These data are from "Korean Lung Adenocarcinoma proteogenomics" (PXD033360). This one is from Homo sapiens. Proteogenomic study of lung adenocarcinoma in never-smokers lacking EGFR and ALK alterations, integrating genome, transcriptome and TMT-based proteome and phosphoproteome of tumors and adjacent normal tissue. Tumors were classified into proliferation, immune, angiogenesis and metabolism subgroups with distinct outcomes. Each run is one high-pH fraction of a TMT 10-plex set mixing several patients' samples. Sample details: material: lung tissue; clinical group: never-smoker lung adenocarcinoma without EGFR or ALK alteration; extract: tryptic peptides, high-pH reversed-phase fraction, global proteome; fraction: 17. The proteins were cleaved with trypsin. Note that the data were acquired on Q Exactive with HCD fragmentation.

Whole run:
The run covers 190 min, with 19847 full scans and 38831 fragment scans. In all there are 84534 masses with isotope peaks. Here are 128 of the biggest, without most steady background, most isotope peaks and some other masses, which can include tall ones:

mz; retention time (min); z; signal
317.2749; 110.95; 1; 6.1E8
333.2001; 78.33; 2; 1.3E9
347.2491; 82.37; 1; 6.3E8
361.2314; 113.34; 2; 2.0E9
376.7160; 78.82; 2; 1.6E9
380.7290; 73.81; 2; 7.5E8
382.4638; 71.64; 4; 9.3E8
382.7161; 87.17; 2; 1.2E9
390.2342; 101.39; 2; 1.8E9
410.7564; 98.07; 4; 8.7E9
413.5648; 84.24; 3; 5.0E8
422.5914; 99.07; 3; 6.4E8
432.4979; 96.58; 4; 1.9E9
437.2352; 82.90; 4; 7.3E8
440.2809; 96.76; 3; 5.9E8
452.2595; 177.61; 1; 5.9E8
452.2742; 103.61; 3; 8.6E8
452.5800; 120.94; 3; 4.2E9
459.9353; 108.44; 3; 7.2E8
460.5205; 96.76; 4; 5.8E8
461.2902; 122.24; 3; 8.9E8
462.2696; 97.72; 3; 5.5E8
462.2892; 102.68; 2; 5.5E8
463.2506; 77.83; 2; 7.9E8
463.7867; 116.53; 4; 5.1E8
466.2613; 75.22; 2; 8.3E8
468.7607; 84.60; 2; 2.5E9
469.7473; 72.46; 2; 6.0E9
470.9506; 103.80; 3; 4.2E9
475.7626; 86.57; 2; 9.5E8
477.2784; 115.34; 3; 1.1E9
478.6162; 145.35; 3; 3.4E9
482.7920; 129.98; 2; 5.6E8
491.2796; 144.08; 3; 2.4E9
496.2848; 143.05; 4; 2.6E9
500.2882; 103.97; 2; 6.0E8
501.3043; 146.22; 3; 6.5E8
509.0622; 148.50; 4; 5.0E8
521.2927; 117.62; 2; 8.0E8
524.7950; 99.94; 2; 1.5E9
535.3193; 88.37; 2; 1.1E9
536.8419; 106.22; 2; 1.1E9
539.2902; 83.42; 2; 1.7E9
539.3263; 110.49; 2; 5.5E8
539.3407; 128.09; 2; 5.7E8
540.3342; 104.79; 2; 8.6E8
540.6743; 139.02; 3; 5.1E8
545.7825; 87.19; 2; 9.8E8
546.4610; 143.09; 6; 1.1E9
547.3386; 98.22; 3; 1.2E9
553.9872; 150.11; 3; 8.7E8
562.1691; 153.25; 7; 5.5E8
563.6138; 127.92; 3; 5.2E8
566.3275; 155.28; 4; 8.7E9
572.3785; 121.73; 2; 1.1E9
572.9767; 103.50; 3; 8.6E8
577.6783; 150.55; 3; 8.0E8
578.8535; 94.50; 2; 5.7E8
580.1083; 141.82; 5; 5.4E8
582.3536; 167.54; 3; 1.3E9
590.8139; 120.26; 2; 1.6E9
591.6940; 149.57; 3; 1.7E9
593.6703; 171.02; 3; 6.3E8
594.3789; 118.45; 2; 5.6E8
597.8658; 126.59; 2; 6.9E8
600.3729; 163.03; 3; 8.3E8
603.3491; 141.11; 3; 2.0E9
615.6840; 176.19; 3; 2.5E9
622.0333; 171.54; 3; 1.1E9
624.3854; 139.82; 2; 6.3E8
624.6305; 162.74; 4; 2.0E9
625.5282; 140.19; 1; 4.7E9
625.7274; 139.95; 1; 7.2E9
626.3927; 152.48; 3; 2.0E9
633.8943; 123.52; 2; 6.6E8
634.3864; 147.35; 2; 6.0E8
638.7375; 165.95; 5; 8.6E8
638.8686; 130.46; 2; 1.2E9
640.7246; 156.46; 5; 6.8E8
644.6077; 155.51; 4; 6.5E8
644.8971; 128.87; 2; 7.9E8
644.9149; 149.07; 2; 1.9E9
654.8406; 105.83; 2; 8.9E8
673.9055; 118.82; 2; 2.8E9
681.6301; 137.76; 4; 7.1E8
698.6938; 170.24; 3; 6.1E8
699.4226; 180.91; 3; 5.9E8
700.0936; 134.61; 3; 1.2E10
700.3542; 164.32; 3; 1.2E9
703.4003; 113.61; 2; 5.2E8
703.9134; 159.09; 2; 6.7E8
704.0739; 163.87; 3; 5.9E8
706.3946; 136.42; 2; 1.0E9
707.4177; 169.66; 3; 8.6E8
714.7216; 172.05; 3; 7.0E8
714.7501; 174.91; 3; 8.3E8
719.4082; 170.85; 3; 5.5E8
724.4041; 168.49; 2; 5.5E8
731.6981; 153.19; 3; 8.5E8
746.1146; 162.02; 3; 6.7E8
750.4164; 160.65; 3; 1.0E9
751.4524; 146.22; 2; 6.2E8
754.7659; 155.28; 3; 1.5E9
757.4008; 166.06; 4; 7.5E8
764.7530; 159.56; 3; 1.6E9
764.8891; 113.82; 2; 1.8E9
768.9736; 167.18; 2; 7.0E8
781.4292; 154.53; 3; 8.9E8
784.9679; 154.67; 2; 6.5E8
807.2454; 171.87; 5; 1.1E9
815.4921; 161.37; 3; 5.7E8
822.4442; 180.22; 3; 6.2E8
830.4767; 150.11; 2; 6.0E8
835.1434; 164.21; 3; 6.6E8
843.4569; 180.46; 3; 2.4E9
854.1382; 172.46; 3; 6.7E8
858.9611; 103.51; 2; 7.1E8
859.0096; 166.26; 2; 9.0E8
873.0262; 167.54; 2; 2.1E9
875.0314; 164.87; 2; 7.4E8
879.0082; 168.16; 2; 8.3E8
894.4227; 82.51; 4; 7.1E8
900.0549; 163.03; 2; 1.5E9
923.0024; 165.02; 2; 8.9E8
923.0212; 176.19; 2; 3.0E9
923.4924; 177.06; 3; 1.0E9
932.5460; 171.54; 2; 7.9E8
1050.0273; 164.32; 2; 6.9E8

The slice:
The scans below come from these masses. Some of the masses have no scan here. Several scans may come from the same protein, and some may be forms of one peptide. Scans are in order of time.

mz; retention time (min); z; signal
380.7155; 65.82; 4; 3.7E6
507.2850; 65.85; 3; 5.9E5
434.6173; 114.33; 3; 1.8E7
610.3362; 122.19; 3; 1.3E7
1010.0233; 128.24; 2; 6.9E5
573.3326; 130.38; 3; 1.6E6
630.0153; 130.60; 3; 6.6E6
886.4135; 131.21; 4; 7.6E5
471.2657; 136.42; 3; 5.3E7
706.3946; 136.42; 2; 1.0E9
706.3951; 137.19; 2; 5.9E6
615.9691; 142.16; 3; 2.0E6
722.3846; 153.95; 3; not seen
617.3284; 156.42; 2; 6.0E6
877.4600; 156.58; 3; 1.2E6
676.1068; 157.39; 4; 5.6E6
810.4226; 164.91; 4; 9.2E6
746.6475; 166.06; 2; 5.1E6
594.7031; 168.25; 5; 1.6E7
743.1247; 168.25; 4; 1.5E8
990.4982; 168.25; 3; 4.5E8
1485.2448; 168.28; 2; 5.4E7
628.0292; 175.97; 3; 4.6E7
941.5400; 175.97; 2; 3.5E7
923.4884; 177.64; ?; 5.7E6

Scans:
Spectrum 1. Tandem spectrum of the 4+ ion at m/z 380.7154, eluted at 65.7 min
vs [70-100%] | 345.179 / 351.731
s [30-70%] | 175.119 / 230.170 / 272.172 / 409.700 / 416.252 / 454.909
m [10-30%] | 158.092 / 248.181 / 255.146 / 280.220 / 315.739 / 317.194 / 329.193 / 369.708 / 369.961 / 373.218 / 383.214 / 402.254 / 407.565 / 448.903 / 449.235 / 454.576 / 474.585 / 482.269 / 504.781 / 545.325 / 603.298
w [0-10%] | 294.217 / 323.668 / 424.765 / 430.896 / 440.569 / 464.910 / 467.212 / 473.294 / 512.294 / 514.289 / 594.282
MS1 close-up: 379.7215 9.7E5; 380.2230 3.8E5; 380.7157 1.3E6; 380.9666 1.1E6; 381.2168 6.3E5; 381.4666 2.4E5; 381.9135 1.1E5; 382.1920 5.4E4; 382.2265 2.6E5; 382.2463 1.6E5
Fragment annotation: y1 +R = 175.119; y2 +P = 272.172; y3 +T = 373.218; y5^2 +C(+57.02)R = 345.179; y6^2 +E = 409.700; y7^2 +D = 467.212; b1^2 +(+229.16)-K(+229.16) = 294.217; b2^2 +D = 351.731; b3^2 +E = 416.252; b5^3 +C(+57.02)R = 383.214; y1-NH3 = 158.092; y2-NH3 = 255.146; y4-NH3 = 512.294; cleaved tag = 230.170
Possible identities:
1. (+229.16)-K(+229.16)DEC(+57.02)RTPR (fairly confident, 90%)
Protein: Mucin-5AC (MUC5AC, P98088)

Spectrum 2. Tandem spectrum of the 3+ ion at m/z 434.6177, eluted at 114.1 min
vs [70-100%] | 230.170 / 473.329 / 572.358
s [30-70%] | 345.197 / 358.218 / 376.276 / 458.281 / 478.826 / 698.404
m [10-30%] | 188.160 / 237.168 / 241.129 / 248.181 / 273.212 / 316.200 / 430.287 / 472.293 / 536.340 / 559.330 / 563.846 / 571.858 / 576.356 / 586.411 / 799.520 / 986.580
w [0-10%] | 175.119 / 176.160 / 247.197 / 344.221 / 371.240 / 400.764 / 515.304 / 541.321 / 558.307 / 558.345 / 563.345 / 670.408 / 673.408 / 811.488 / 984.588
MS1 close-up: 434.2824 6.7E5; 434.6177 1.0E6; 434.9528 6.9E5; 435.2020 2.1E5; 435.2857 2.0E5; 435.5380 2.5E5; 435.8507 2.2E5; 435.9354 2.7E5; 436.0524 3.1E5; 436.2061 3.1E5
Fragment annotation: y1 +K(+229.16) = 376.276; y2 +P = 473.329; y2^2 = 237.168; y3 +L = 586.411; y6^2 +ITR = 478.826; b1 +(+229.16)-D = 345.197; b2 +I = 458.281; b3 +T = 559.330; b4^2 +R = 358.218; b3-H2O = 541.321; b4-NH3 = 698.404; b5-NH3 = 811.488; a2 = 430.287; ITR internal = 371.240; cleaved tag = 230.170
Possible identities:
1. (+229.16)-DITRLPK(+229.16) via the M+1 peak (confident, 99%)
Protein: Mucin-5AC (MUC5AC, P98088)

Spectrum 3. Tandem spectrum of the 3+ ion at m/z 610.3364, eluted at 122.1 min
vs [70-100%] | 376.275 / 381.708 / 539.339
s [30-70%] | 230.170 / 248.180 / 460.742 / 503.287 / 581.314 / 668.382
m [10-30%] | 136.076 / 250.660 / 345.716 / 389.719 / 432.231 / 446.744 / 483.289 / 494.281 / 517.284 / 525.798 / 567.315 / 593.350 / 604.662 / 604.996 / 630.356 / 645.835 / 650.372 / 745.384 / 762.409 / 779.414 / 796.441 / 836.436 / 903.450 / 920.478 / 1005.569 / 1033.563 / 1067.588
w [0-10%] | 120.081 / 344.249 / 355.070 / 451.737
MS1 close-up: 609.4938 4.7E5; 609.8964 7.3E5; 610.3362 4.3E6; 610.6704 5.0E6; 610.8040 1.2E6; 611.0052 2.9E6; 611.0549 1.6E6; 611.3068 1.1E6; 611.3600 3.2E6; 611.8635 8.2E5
Fragment annotation: y1 +K(+229.16) = 376.275; y2 +Y = 539.339; y3 +E = 668.382; y4 +Q = 796.441; y7 +TGL = 1067.588; b2^2 +(+229.16)-RN = 250.660; b4 +FD = 762.409; b4^2 = 381.708; b5^2 +T = 432.231; b6 +G = 920.478; b6^2 = 460.742; b7 +L = 1033.563; b7^2 = 517.284; b8^2 +Q = 581.314; b9^2 +E = 645.835; y3-H2O = 650.372; y4-NH3 = 779.414; y4-H2O^2 = 389.719; b2-NH3 = 483.289; b3-NH3 = 630.356; b4-NH3 = 745.384; b6-NH3 = 903.450; b6-H2O^2 = 451.737; a7 = 1005.569; prec-NH3^3 = 604.662; imm(F) = 120.081; imm(Y) = 136.076; cleaved tag = 230.170; prec-NH3^3 isotope = 604.996
Possible identities:
1. (+229.16)-RNFDTGLQEYK(+229.16) (confident, 99%)
Protein: Occludin (OCLN, Q16625)

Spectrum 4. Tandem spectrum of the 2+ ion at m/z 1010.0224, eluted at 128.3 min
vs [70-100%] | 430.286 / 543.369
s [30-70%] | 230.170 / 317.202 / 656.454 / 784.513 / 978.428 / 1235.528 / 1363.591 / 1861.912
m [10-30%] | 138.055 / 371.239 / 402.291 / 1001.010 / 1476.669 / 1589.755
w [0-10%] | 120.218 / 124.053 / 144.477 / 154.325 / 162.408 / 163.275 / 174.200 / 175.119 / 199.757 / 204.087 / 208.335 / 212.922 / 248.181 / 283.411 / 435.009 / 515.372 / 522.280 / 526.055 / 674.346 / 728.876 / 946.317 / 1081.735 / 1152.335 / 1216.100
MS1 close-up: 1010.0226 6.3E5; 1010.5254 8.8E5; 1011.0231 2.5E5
Fragment annotation: y1 +R = 175.119; y3 +PV = 371.239; y6 +SSE = 674.346; y9 +GC(+57.02)S = 978.428; y11 +QQ(+0.98) = 1235.528; y12 +Q = 1363.591; y13 +I = 1476.669; y14 +I = 1589.755; b1 +(+229.16)-S = 317.202; b2 +L = 430.286; b3 +I = 543.369; b4 +I = 656.454; b5 +Q = 784.513; a2 = 402.291; a3 = 515.372; prec-H2O^2 = 1001.010; cleaved tag = 230.170
Possible identities:
1. (+229.16)-SLIIQQQ(+0.98)GC(+57.02)SSSEPVR (leaning, 80%)
2. (+229.16)-SLIIQQ(+0.98)QGC(+57.02)SSSEPVR (doubtful, 15%)
Protein: Mucin-5AC (MUC5AC, P98088)

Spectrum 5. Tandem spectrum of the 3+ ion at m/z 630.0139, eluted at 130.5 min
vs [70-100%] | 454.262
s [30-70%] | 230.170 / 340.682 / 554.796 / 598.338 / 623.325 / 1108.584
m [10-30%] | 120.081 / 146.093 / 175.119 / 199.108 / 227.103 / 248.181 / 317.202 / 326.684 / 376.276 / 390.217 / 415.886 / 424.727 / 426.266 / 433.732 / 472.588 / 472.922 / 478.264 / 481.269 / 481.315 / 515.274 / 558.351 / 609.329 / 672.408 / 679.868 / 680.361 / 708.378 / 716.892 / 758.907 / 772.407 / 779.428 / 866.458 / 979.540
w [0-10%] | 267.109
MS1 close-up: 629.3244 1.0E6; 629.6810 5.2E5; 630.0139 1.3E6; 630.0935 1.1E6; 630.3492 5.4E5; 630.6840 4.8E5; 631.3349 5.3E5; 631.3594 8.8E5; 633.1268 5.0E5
Fragment annotation: b1 +(+229.16)-S = 317.202; b2 +H = 454.262; b4 +PE = 680.361; b4^2 = 340.682; b5 +V = 779.428; b5^2 = 390.217; b6 +S = 866.458; b6^2 = 433.732; b7 +I = 979.540; b8 +E = 1108.584; b8^2 = 554.796; b9^2 +H = 623.325; b10^2 +L = 679.868; b11^2 +G = 708.378; b12^2 +Q = 772.407; b6-H2O^2 = 424.727; b7-H2O^2 = 481.269; a2 = 426.266; PE-CO internal = 199.108; PE internal = 227.103; EH internal = 267.109; cleaved tag = 230.170
Possible identities:
1. (+229.16)-SHPEVSIEHLGQVVQ (fairly confident, 90%)
Protein: Mucin-5AC (MUC5AC, P98088)

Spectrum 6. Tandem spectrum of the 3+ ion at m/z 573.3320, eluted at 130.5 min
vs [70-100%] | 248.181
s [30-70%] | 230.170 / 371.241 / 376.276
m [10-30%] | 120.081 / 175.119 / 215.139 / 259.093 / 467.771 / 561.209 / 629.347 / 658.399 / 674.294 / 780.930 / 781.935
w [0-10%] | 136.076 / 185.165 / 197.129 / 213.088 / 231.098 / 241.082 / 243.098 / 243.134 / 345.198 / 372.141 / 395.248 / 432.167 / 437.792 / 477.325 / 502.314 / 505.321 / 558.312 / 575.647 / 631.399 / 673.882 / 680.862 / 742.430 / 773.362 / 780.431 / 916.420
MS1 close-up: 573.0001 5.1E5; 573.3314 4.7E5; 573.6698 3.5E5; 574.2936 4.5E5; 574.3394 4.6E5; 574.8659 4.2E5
Fragment annotation: y1 +K(+229.16) = 376.276; b1 +(+229.16)-D = 345.198; b4 +AAA = 558.312; b5 +A = 629.347; b6 +L = 742.430; cleaved tag = 230.170
Possible identities:
1. (+229.16)-DAAAALAAMNGRK(+229.16) (fairly confident, 90%)
Protein: Nucleolysin TIAR (TIAL1, Q01085)

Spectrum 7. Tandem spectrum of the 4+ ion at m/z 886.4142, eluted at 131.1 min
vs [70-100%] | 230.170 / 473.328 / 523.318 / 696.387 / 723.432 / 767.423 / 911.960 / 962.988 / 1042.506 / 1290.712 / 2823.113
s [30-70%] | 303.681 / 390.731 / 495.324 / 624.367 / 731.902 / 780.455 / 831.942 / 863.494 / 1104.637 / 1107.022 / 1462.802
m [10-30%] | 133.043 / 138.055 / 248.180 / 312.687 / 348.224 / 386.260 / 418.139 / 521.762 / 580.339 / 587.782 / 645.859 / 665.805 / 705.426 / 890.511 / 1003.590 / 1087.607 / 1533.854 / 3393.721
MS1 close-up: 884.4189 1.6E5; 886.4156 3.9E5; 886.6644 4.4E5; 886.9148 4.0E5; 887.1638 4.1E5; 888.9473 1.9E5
Fragment annotation: y2 +PK(+229.16) = 473.328; y5 +TC(+57.02)R = 890.511; y6 +L = 1003.590; y7 +T = 1104.637; y8 +W = 1290.712; y8^2 = 645.859; y9^2 +T = 696.387; y10 +A = 1462.802; y10^2 = 731.902; y11 +A = 1533.854; y11^2 = 767.423; y12^2 +E = 831.942; y13^2 +C(+57.02) = 911.960; y16^2 +EC(+57.02)T = 1107.022; b2 +(+229.16)-VG = 386.260; b3 +H = 523.318; b4 +T = 624.367; b4^2 = 312.687; b5 +V = 723.432; b6 +G = 780.455; b6^2 = 390.731; b8 +M(+15.99)D = 1042.506; b8^2 = 521.762; b10^2 +C(+57.02)Q = 665.805; y7-NH3 = 1087.607; b4-H2O^2 = 303.681; b5-H2O = 705.426; b7-CH4SO = 863.494; a3 = 495.324; C(+57.02)QE internal = 418.139; imm(C(cam)) = 133.043; cleaved tag = 230.170
Possible identities:
1. (+229.16)-VGHTVGM(+15.99)DC(+57.02)QEC(+57.02)TC(+57.02)EAATWTLTC(+57.02)RPK(+229.16) (confident, 99%)
Protein: Mucin-5AC (MUC5AC, P98088)

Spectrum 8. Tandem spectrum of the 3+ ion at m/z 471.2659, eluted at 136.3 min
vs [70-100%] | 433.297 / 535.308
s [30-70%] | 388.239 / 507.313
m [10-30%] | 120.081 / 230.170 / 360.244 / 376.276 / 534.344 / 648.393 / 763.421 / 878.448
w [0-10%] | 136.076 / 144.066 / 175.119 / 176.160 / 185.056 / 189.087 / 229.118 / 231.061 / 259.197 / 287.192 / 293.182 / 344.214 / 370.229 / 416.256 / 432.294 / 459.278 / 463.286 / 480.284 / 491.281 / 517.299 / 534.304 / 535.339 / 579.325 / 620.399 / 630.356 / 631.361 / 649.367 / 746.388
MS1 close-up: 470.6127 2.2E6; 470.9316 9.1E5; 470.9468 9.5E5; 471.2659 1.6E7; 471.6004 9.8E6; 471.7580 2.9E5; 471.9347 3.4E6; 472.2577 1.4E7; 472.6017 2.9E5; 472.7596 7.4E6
Fragment annotation: y1 +K(+229.16) = 376.276; y2 +G = 433.297; y3 +T = 534.344; y4 +D = 649.367; b1 +(+229.16)-G = 287.192; b2 +T = 388.239; b3 +F = 535.308; b4 +L = 648.393; b5 +D = 763.421; b6 +D = 878.448; y4-H2O = 631.361; y5-H2O = 746.388; b2-H2O = 370.229; b3-H2O = 517.299; a1 = 259.197; a2 = 360.244; a3 = 507.313; a4 = 620.399; LD internal = 229.118; DD internal = 231.061; imm(F) = 120.081; cleaved tag = 230.170
Possible identities:
1. (+229.16)-GTFLDDTGK(+229.16) (confident, 99%)
Protein: Mucin-5AC (MUC5AC, P98088)

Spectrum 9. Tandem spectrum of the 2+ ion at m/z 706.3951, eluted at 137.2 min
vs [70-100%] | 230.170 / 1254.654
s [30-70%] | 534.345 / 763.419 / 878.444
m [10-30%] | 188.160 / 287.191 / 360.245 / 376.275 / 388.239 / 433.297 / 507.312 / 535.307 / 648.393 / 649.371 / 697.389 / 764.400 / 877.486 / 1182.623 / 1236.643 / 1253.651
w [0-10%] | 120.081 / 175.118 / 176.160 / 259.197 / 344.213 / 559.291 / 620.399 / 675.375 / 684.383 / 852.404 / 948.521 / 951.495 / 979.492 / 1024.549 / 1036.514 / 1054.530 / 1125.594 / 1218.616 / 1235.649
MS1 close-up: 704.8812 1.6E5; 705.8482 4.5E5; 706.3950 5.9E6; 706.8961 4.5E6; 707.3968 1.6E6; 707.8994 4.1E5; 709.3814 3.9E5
Same neutral mass as scan 8, in a different charge state. The peaks in common include scan 8's b3, b4, b5, b6, y1, y2, y3 and y4.
Fragment annotation: y1 +K(+229.16) = 376.275; y2 +G = 433.297; y3 +T = 534.345; y4 +D = 649.371; y5 +D = 764.400; y6 +L = 877.486; y7 +F = 1024.549; y8 +T = 1125.594; b1 +(+229.16)-G = 287.191; b2 +T = 388.239; b3 +F = 535.307; b4 +L = 648.393; b5 +D = 763.419; b6 +D = 878.444; b7 +T = 979.492; b8 +G = 1036.514; a1 = 259.197; a2 = 360.245; a3 = 507.312; a4 = 620.399; a7 = 951.495; prec-H2O^2 = 697.389; imm(F) = 120.081; cleaved tag = 230.170
Possible identities:
1. (+229.16)-GTFLDDTGK(+229.16) (confident, 99%)
Protein: Mucin-5AC (MUC5AC, P98088)

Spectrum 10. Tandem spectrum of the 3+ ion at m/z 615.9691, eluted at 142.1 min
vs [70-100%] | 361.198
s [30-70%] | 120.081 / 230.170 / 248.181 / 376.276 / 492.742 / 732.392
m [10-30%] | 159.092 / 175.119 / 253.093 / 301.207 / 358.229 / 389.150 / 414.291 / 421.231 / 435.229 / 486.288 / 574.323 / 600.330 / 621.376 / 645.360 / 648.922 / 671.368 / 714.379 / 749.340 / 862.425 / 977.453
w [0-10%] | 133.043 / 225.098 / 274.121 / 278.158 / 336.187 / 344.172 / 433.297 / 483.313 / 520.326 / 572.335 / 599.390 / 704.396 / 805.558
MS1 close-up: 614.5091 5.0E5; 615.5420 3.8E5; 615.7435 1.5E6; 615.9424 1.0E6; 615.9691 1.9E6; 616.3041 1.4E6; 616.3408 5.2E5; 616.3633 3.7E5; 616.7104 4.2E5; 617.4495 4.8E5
Fragment annotation: y1 +R = 175.119; y2 +W = 361.198; y5 +C(+57.02)ID = 749.340; y6 +I = 862.425; y7 +D = 977.453; b1 +(+229.16)-A = 301.207; b2 +L = 414.291; b3 +C(+57.02) = 574.323; b4 +A = 645.360; b5 +S = 732.392; b6^2 +H = 435.229; b7^2 +D = 492.742; y2-NH3 = 344.172; b5-H2O = 714.379; a5 = 704.396; SH internal = 225.098; HD internal = 253.093; LC(+57.02) internal = 274.121; DIC(+57.02) internal = 389.150; imm(C(cam)) = 133.043; imm(W) = 159.092; cleaved tag = 230.170
Possible identities:
1. (+229.16)-ALC(+57.02)ASHDIC(+57.02)IDWR (confident, 99%)
Protein: Mucin-5AC (MUC5AC, P98088)

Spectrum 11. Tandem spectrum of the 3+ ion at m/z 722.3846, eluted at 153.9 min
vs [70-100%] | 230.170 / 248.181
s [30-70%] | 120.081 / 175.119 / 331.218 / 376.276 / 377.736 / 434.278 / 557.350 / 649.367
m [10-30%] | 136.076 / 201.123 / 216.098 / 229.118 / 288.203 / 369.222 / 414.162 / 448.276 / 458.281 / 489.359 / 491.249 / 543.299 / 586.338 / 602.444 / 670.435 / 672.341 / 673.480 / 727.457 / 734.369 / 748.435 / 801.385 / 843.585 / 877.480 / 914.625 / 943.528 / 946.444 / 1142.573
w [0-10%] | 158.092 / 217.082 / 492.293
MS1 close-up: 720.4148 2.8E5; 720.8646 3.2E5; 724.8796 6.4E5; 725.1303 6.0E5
Fragment annotation: y1 +R = 175.119; y2 +I = 288.203; y5 +PYT = 649.367; y6 +V = 748.435; y7 +E = 877.480; b2 +(+229.16)-VE = 458.281; b3 +V = 557.350; b4 +I = 670.435; b5 +G = 727.457; b7 +TD = 943.528; y1-NH3 = 158.092; imm(Y) = 136.076; cleaved tag = 230.170
Possible identities:
1. (+229.16)-VEVIGTDESQEVPYTIR via the M+1 peak (confident, 99%)
Protein: Mucin-5AC (MUC5AC, P98088)

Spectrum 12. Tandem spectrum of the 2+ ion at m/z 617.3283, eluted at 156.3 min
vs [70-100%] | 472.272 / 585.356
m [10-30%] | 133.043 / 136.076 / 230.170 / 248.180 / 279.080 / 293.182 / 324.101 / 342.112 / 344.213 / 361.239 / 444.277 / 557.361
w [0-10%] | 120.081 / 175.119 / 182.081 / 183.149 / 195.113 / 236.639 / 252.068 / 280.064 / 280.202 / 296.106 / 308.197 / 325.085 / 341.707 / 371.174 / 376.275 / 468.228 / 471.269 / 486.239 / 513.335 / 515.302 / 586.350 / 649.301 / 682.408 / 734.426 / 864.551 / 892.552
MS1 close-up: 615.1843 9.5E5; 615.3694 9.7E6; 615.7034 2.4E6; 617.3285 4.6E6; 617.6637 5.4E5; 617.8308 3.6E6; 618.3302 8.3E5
Fragment annotation: y1 +Y = 182.081; y2 +C(+57.02) = 342.112; y5 +PPI = 649.301; b1 +(+229.16)-N = 344.213; b2 +Q = 472.272; b3 +L = 585.356; b4 +P = 682.408; b6 +PI = 892.552; y2-H2O = 324.101; a2 = 444.277; a3 = 557.361; a6 = 864.551; PP internal = 195.113; LPP internal = 308.197; PIC(+57.02) internal = 371.174; PPIC(+57.02) internal = 468.228; imm(C(cam)) = 133.043; imm(Y) = 136.076; cleaved tag = 230.170
Possible identities:
1. (+229.16)-NQLPPIC(+57.02)Y (confident, 99%)
Protein: Mucin-5AC (MUC5AC, P98088)

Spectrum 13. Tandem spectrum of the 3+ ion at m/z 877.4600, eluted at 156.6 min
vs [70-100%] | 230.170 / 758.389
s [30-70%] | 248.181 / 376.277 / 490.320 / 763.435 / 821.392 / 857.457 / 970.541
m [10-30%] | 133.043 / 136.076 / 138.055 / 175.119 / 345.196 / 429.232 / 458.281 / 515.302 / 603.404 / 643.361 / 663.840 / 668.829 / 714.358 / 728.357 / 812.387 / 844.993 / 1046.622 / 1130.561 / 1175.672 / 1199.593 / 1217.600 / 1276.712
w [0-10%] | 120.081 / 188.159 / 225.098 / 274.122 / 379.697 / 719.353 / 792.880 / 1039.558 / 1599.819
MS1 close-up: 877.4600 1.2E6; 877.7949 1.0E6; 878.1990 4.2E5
Fragment annotation: y1 +K(+229.16) = 376.277; y2 +N = 490.320; y3 +L = 603.404; y4 +C(+57.02) = 763.435; y7 +GLI = 1046.622; y8 +E = 1175.672; y9 +T = 1276.712; b1 +(+229.16)-D = 345.196; b2 +L = 458.281; b3 +G = 515.302; b4 +Q = 643.361; b5 +D = 758.389; b6 +V = 857.457; b7 +I = 970.541; b8 +C(+57.02) = 1130.561; b9 +S = 1217.600; b11^2 +HT = 728.357; b12^2 +E = 792.880; b13^2 +G = 821.392; b9-H2O = 1199.593; b10-H2O^2 = 668.829; b11-H2O^2 = 719.353; b13-H2O^2 = 812.387; SH internal = 225.098; IC(+57.02) internal = 274.122; imm(C(cam)) = 133.043; cleaved tag = 230.170
Possible identities:
1. (+229.16)-DLGQDVIC(+57.02)SHTEGLIC(+57.02)LNK(+229.16) (confident, 99%)
Protein: Mucin-5AC (MUC5AC, P98088)

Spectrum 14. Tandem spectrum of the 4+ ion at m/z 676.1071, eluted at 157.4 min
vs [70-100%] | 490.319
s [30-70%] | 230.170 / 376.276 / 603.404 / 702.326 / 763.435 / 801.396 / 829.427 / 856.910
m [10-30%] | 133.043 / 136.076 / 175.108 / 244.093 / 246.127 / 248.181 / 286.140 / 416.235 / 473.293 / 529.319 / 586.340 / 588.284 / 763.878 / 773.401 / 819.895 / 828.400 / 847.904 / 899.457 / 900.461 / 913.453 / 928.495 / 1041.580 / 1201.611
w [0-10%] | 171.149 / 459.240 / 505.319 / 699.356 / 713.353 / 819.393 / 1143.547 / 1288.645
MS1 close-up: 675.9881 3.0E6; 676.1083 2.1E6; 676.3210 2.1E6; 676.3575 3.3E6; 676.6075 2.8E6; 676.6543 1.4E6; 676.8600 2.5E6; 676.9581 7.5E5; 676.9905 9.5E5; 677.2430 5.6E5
Against scan 13, the neutral mass is about 71.04 Da heavier. Shared peaks include scan 13's y1, y2, y3 and y4. Moved by the same mass: scan 13's b1 to 416.235 (b2 here), b2 to 529.319 (b3 here), b3 to 586.340 (b4 here), b5 to 829.427 (b6 here), b6 to 928.495 (b7 here).
Fragment annotation: y1 +K(+229.16) = 376.276; y2 +N = 490.319; y3 +L = 603.404; y4 +C(+57.02) = 763.435; b2 +(+229.16)-AD = 416.235; b3 +L = 529.319; b4 +G = 586.340; b6 +QD = 829.427; b7 +V = 928.495; b8 +I = 1041.580; b9 +C(+57.02) = 1201.611; b10 +S = 1288.645; b11^2 +H = 713.353; b12^2 +T = 763.878; b13^2 +E = 828.400; b14^2 +G = 856.910; b15^2 +L = 913.453; y2-NH3 = 473.293; b13-H2O^2 = 819.393; b14-H2O^2 = 847.904; QD internal = 244.093; DLG internal = 286.140; imm(C(cam)) = 133.043; cleaved tag = 230.170; b13-H2O^2 isotope = 819.895
Possible identities:
1. (+229.16)-ADLGQDVIC(+57.02)SHTEGLIC(+57.02)LNK(+229.16) (confident, 99%)
Protein: Mucin-5AC (MUC5AC, P98088)

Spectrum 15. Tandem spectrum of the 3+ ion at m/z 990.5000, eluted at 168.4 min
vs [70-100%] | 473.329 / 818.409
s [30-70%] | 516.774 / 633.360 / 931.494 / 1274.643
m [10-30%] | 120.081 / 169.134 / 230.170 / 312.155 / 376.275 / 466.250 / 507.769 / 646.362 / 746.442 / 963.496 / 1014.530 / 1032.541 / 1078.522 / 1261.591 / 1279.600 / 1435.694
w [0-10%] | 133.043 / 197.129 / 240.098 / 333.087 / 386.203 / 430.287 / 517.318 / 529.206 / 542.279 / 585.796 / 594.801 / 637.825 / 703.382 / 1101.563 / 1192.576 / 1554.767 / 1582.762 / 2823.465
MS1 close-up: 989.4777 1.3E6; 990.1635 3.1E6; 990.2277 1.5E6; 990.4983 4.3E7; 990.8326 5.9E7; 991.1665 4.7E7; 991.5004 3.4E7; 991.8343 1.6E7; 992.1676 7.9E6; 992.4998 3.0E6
Fragment annotation: y1 +K(+229.16) = 376.275; y2 +P = 473.329; y3 +C(+57.02) = 633.360; y4 +I = 746.442; y6 +GC(+57.02) = 963.496; y7 +D = 1078.522; y9 +PV = 1274.643; y9^2 = 637.825; b2 +(+229.16)-SL = 430.287; b3 +S = 517.318; b4 +E = 646.362; b5 +G = 703.382; b6 +D = 818.409; b7 +I = 931.494; b8 +T = 1032.541; b9 +C(+57.02) = 1192.576; b10 +S = 1279.600; b12 +VG = 1435.694; b13 +F = 1582.762; b8-H2O = 1014.530; b10-H2O = 1261.591; a13 = 1554.767; PV-CO internal = 169.134; PV internal = 197.129; PVD internal = 312.155; DGC(+57.02) internal = 333.087; PVDGC(+57.02) internal = 529.206; imm(F) = 120.081; imm(C(cam)) = 133.043; cleaved tag = 230.170
Possible identities:
1. (+229.16)-SLSEGDITC(+57.02)SVGFIPVDGC(+57.02)IC(+57.02)PK(+229.16) (confident, 99%)
Protein: Mucin-5AC (MUC5AC, P98088)

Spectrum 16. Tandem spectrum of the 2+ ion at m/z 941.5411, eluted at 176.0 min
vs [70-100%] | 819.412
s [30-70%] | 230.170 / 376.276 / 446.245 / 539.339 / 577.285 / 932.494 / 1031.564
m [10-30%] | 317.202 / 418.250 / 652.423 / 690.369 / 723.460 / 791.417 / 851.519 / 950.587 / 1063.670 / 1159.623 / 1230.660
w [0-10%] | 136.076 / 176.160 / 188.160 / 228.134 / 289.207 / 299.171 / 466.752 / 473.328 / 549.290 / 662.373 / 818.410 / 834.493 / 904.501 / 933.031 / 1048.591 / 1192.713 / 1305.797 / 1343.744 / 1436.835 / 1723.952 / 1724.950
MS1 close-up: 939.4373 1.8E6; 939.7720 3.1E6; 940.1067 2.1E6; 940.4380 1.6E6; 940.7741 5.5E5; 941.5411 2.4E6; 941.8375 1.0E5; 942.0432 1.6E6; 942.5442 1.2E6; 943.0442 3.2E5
Fragment annotation: y1 +K(+229.16) = 376.276; y2 +Y = 539.339; y3 +I = 652.423; y4 +A = 723.460; y5 +Q = 851.519; y6 +V = 950.587; y7 +I = 1063.670; y8 +E = 1192.713; y9 +L = 1305.797; y10 +M = 1436.835; b1 +(+229.16)-S = 317.202; b2 +E = 446.245; b3 +M = 577.285; b4 +L = 690.369; b5 +E = 819.412; b6 +I = 932.494; b7 +V = 1031.564; b8 +Q = 1159.623; b9 +A = 1230.660; b10 +I = 1343.744; y5-NH3 = 834.493; a1 = 289.207; a2 = 418.250; a3 = 549.290; a4 = 662.373; a5 = 791.417; a6 = 904.501; prec-NH3^2 = 933.031; VQ internal = 228.134; VQA internal = 299.171; imm(Y) = 136.076; cleaved tag = 230.170
Possible identities:
1. (+229.16)-SEMLEIVQAIYK(+229.16) (confident, 99%)
Protein: Hippocalcin-like protein 1 (HPCAL1, P37235)

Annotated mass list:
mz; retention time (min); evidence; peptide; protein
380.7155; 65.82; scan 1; (+229.16)-K(+229.16)DEC(+57.02)RTPR; MUC5AC
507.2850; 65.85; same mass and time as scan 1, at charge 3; (+229.16)-K(+229.16)DEC(+57.02)RTPR; MUC5AC
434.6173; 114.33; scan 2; (+229.16)-DITRLPK(+229.16) via the M+1 peak; MUC5AC
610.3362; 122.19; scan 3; (+229.16)-RNFDTGLQEYK(+229.16); OCLN
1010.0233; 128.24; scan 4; (+229.16)-SLIIQQQ(+0.98)GC(+57.02)SSSEPVR (site uncertain); MUC5AC
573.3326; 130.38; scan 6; (+229.16)-DAAAALAAMNGRK(+229.16); TIAL1
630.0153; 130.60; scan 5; (+229.16)-SHPEVSIEHLGQVVQ; MUC5AC
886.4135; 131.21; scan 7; (+229.16)-VGHTVGM(+15.99)DC(+57.02)QEC(+57.02)TC(+57.02)EAATWTLTC(+57.02)RPK(+229.16); MUC5AC
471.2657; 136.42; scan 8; (+229.16)-GTFLDDTGK(+229.16); MUC5AC
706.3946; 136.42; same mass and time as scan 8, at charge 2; (+229.16)-GTFLDDTGK(+229.16); MUC5AC
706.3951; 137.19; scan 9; (+229.16)-GTFLDDTGK(+229.16); MUC5AC
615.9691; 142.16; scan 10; (+229.16)-ALC(+57.02)ASHDIC(+57.02)IDWR; MUC5AC
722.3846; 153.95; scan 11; (+229.16)-VEVIGTDESQEVPYTIR via the M+1 peak; MUC5AC
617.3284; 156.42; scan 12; (+229.16)-NQLPPIC(+57.02)Y; MUC5AC
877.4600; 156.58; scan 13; (+229.16)-DLGQDVIC(+57.02)SHTEGLIC(+57.02)LNK(+229.16); MUC5AC
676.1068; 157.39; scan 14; (+229.16)-ADLGQDVIC(+57.02)SHTEGLIC(+57.02)LNK(+229.16); MUC5AC
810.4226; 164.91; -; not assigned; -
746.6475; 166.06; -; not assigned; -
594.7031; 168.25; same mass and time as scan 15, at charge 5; (+229.16)-SLSEGDITC(+57.02)SVGFIPVDGC(+57.02)IC(+57.02)PK(+229.16); MUC5AC
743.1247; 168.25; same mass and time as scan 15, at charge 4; (+229.16)-SLSEGDITC(+57.02)SVGFIPVDGC(+57.02)IC(+57.02)PK(+229.16); MUC5AC
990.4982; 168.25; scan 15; (+229.16)-SLSEGDITC(+57.02)SVGFIPVDGC(+57.02)IC(+57.02)PK(+229.16); MUC5AC
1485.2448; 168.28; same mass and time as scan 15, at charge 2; (+229.16)-SLSEGDITC(+57.02)SVGFIPVDGC(+57.02)IC(+57.02)PK(+229.16); MUC5AC
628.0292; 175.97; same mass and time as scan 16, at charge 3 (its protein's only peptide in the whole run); (+229.16)-SEMLEIVQAIYK(+229.16); HPCAL1 (rests on one peptide)
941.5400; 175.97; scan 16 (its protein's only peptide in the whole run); (+229.16)-SEMLEIVQAIYK(+229.16); HPCAL1 (rests on one peptide)
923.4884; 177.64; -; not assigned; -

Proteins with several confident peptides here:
- Scans 1, 2, 4, 5, 7, 8, 9, 10, 11, 12, 13, 14 and 15: 12 peptides of Mucin-5AC (MUC5AC, P98088). These scans cover residues 723-754, 980-996, 1635-1662, 1679-1685, 1796-1810, 5071-5078, 5193-5205, 5288-5313 and 5538-5553 of its 5654 residues.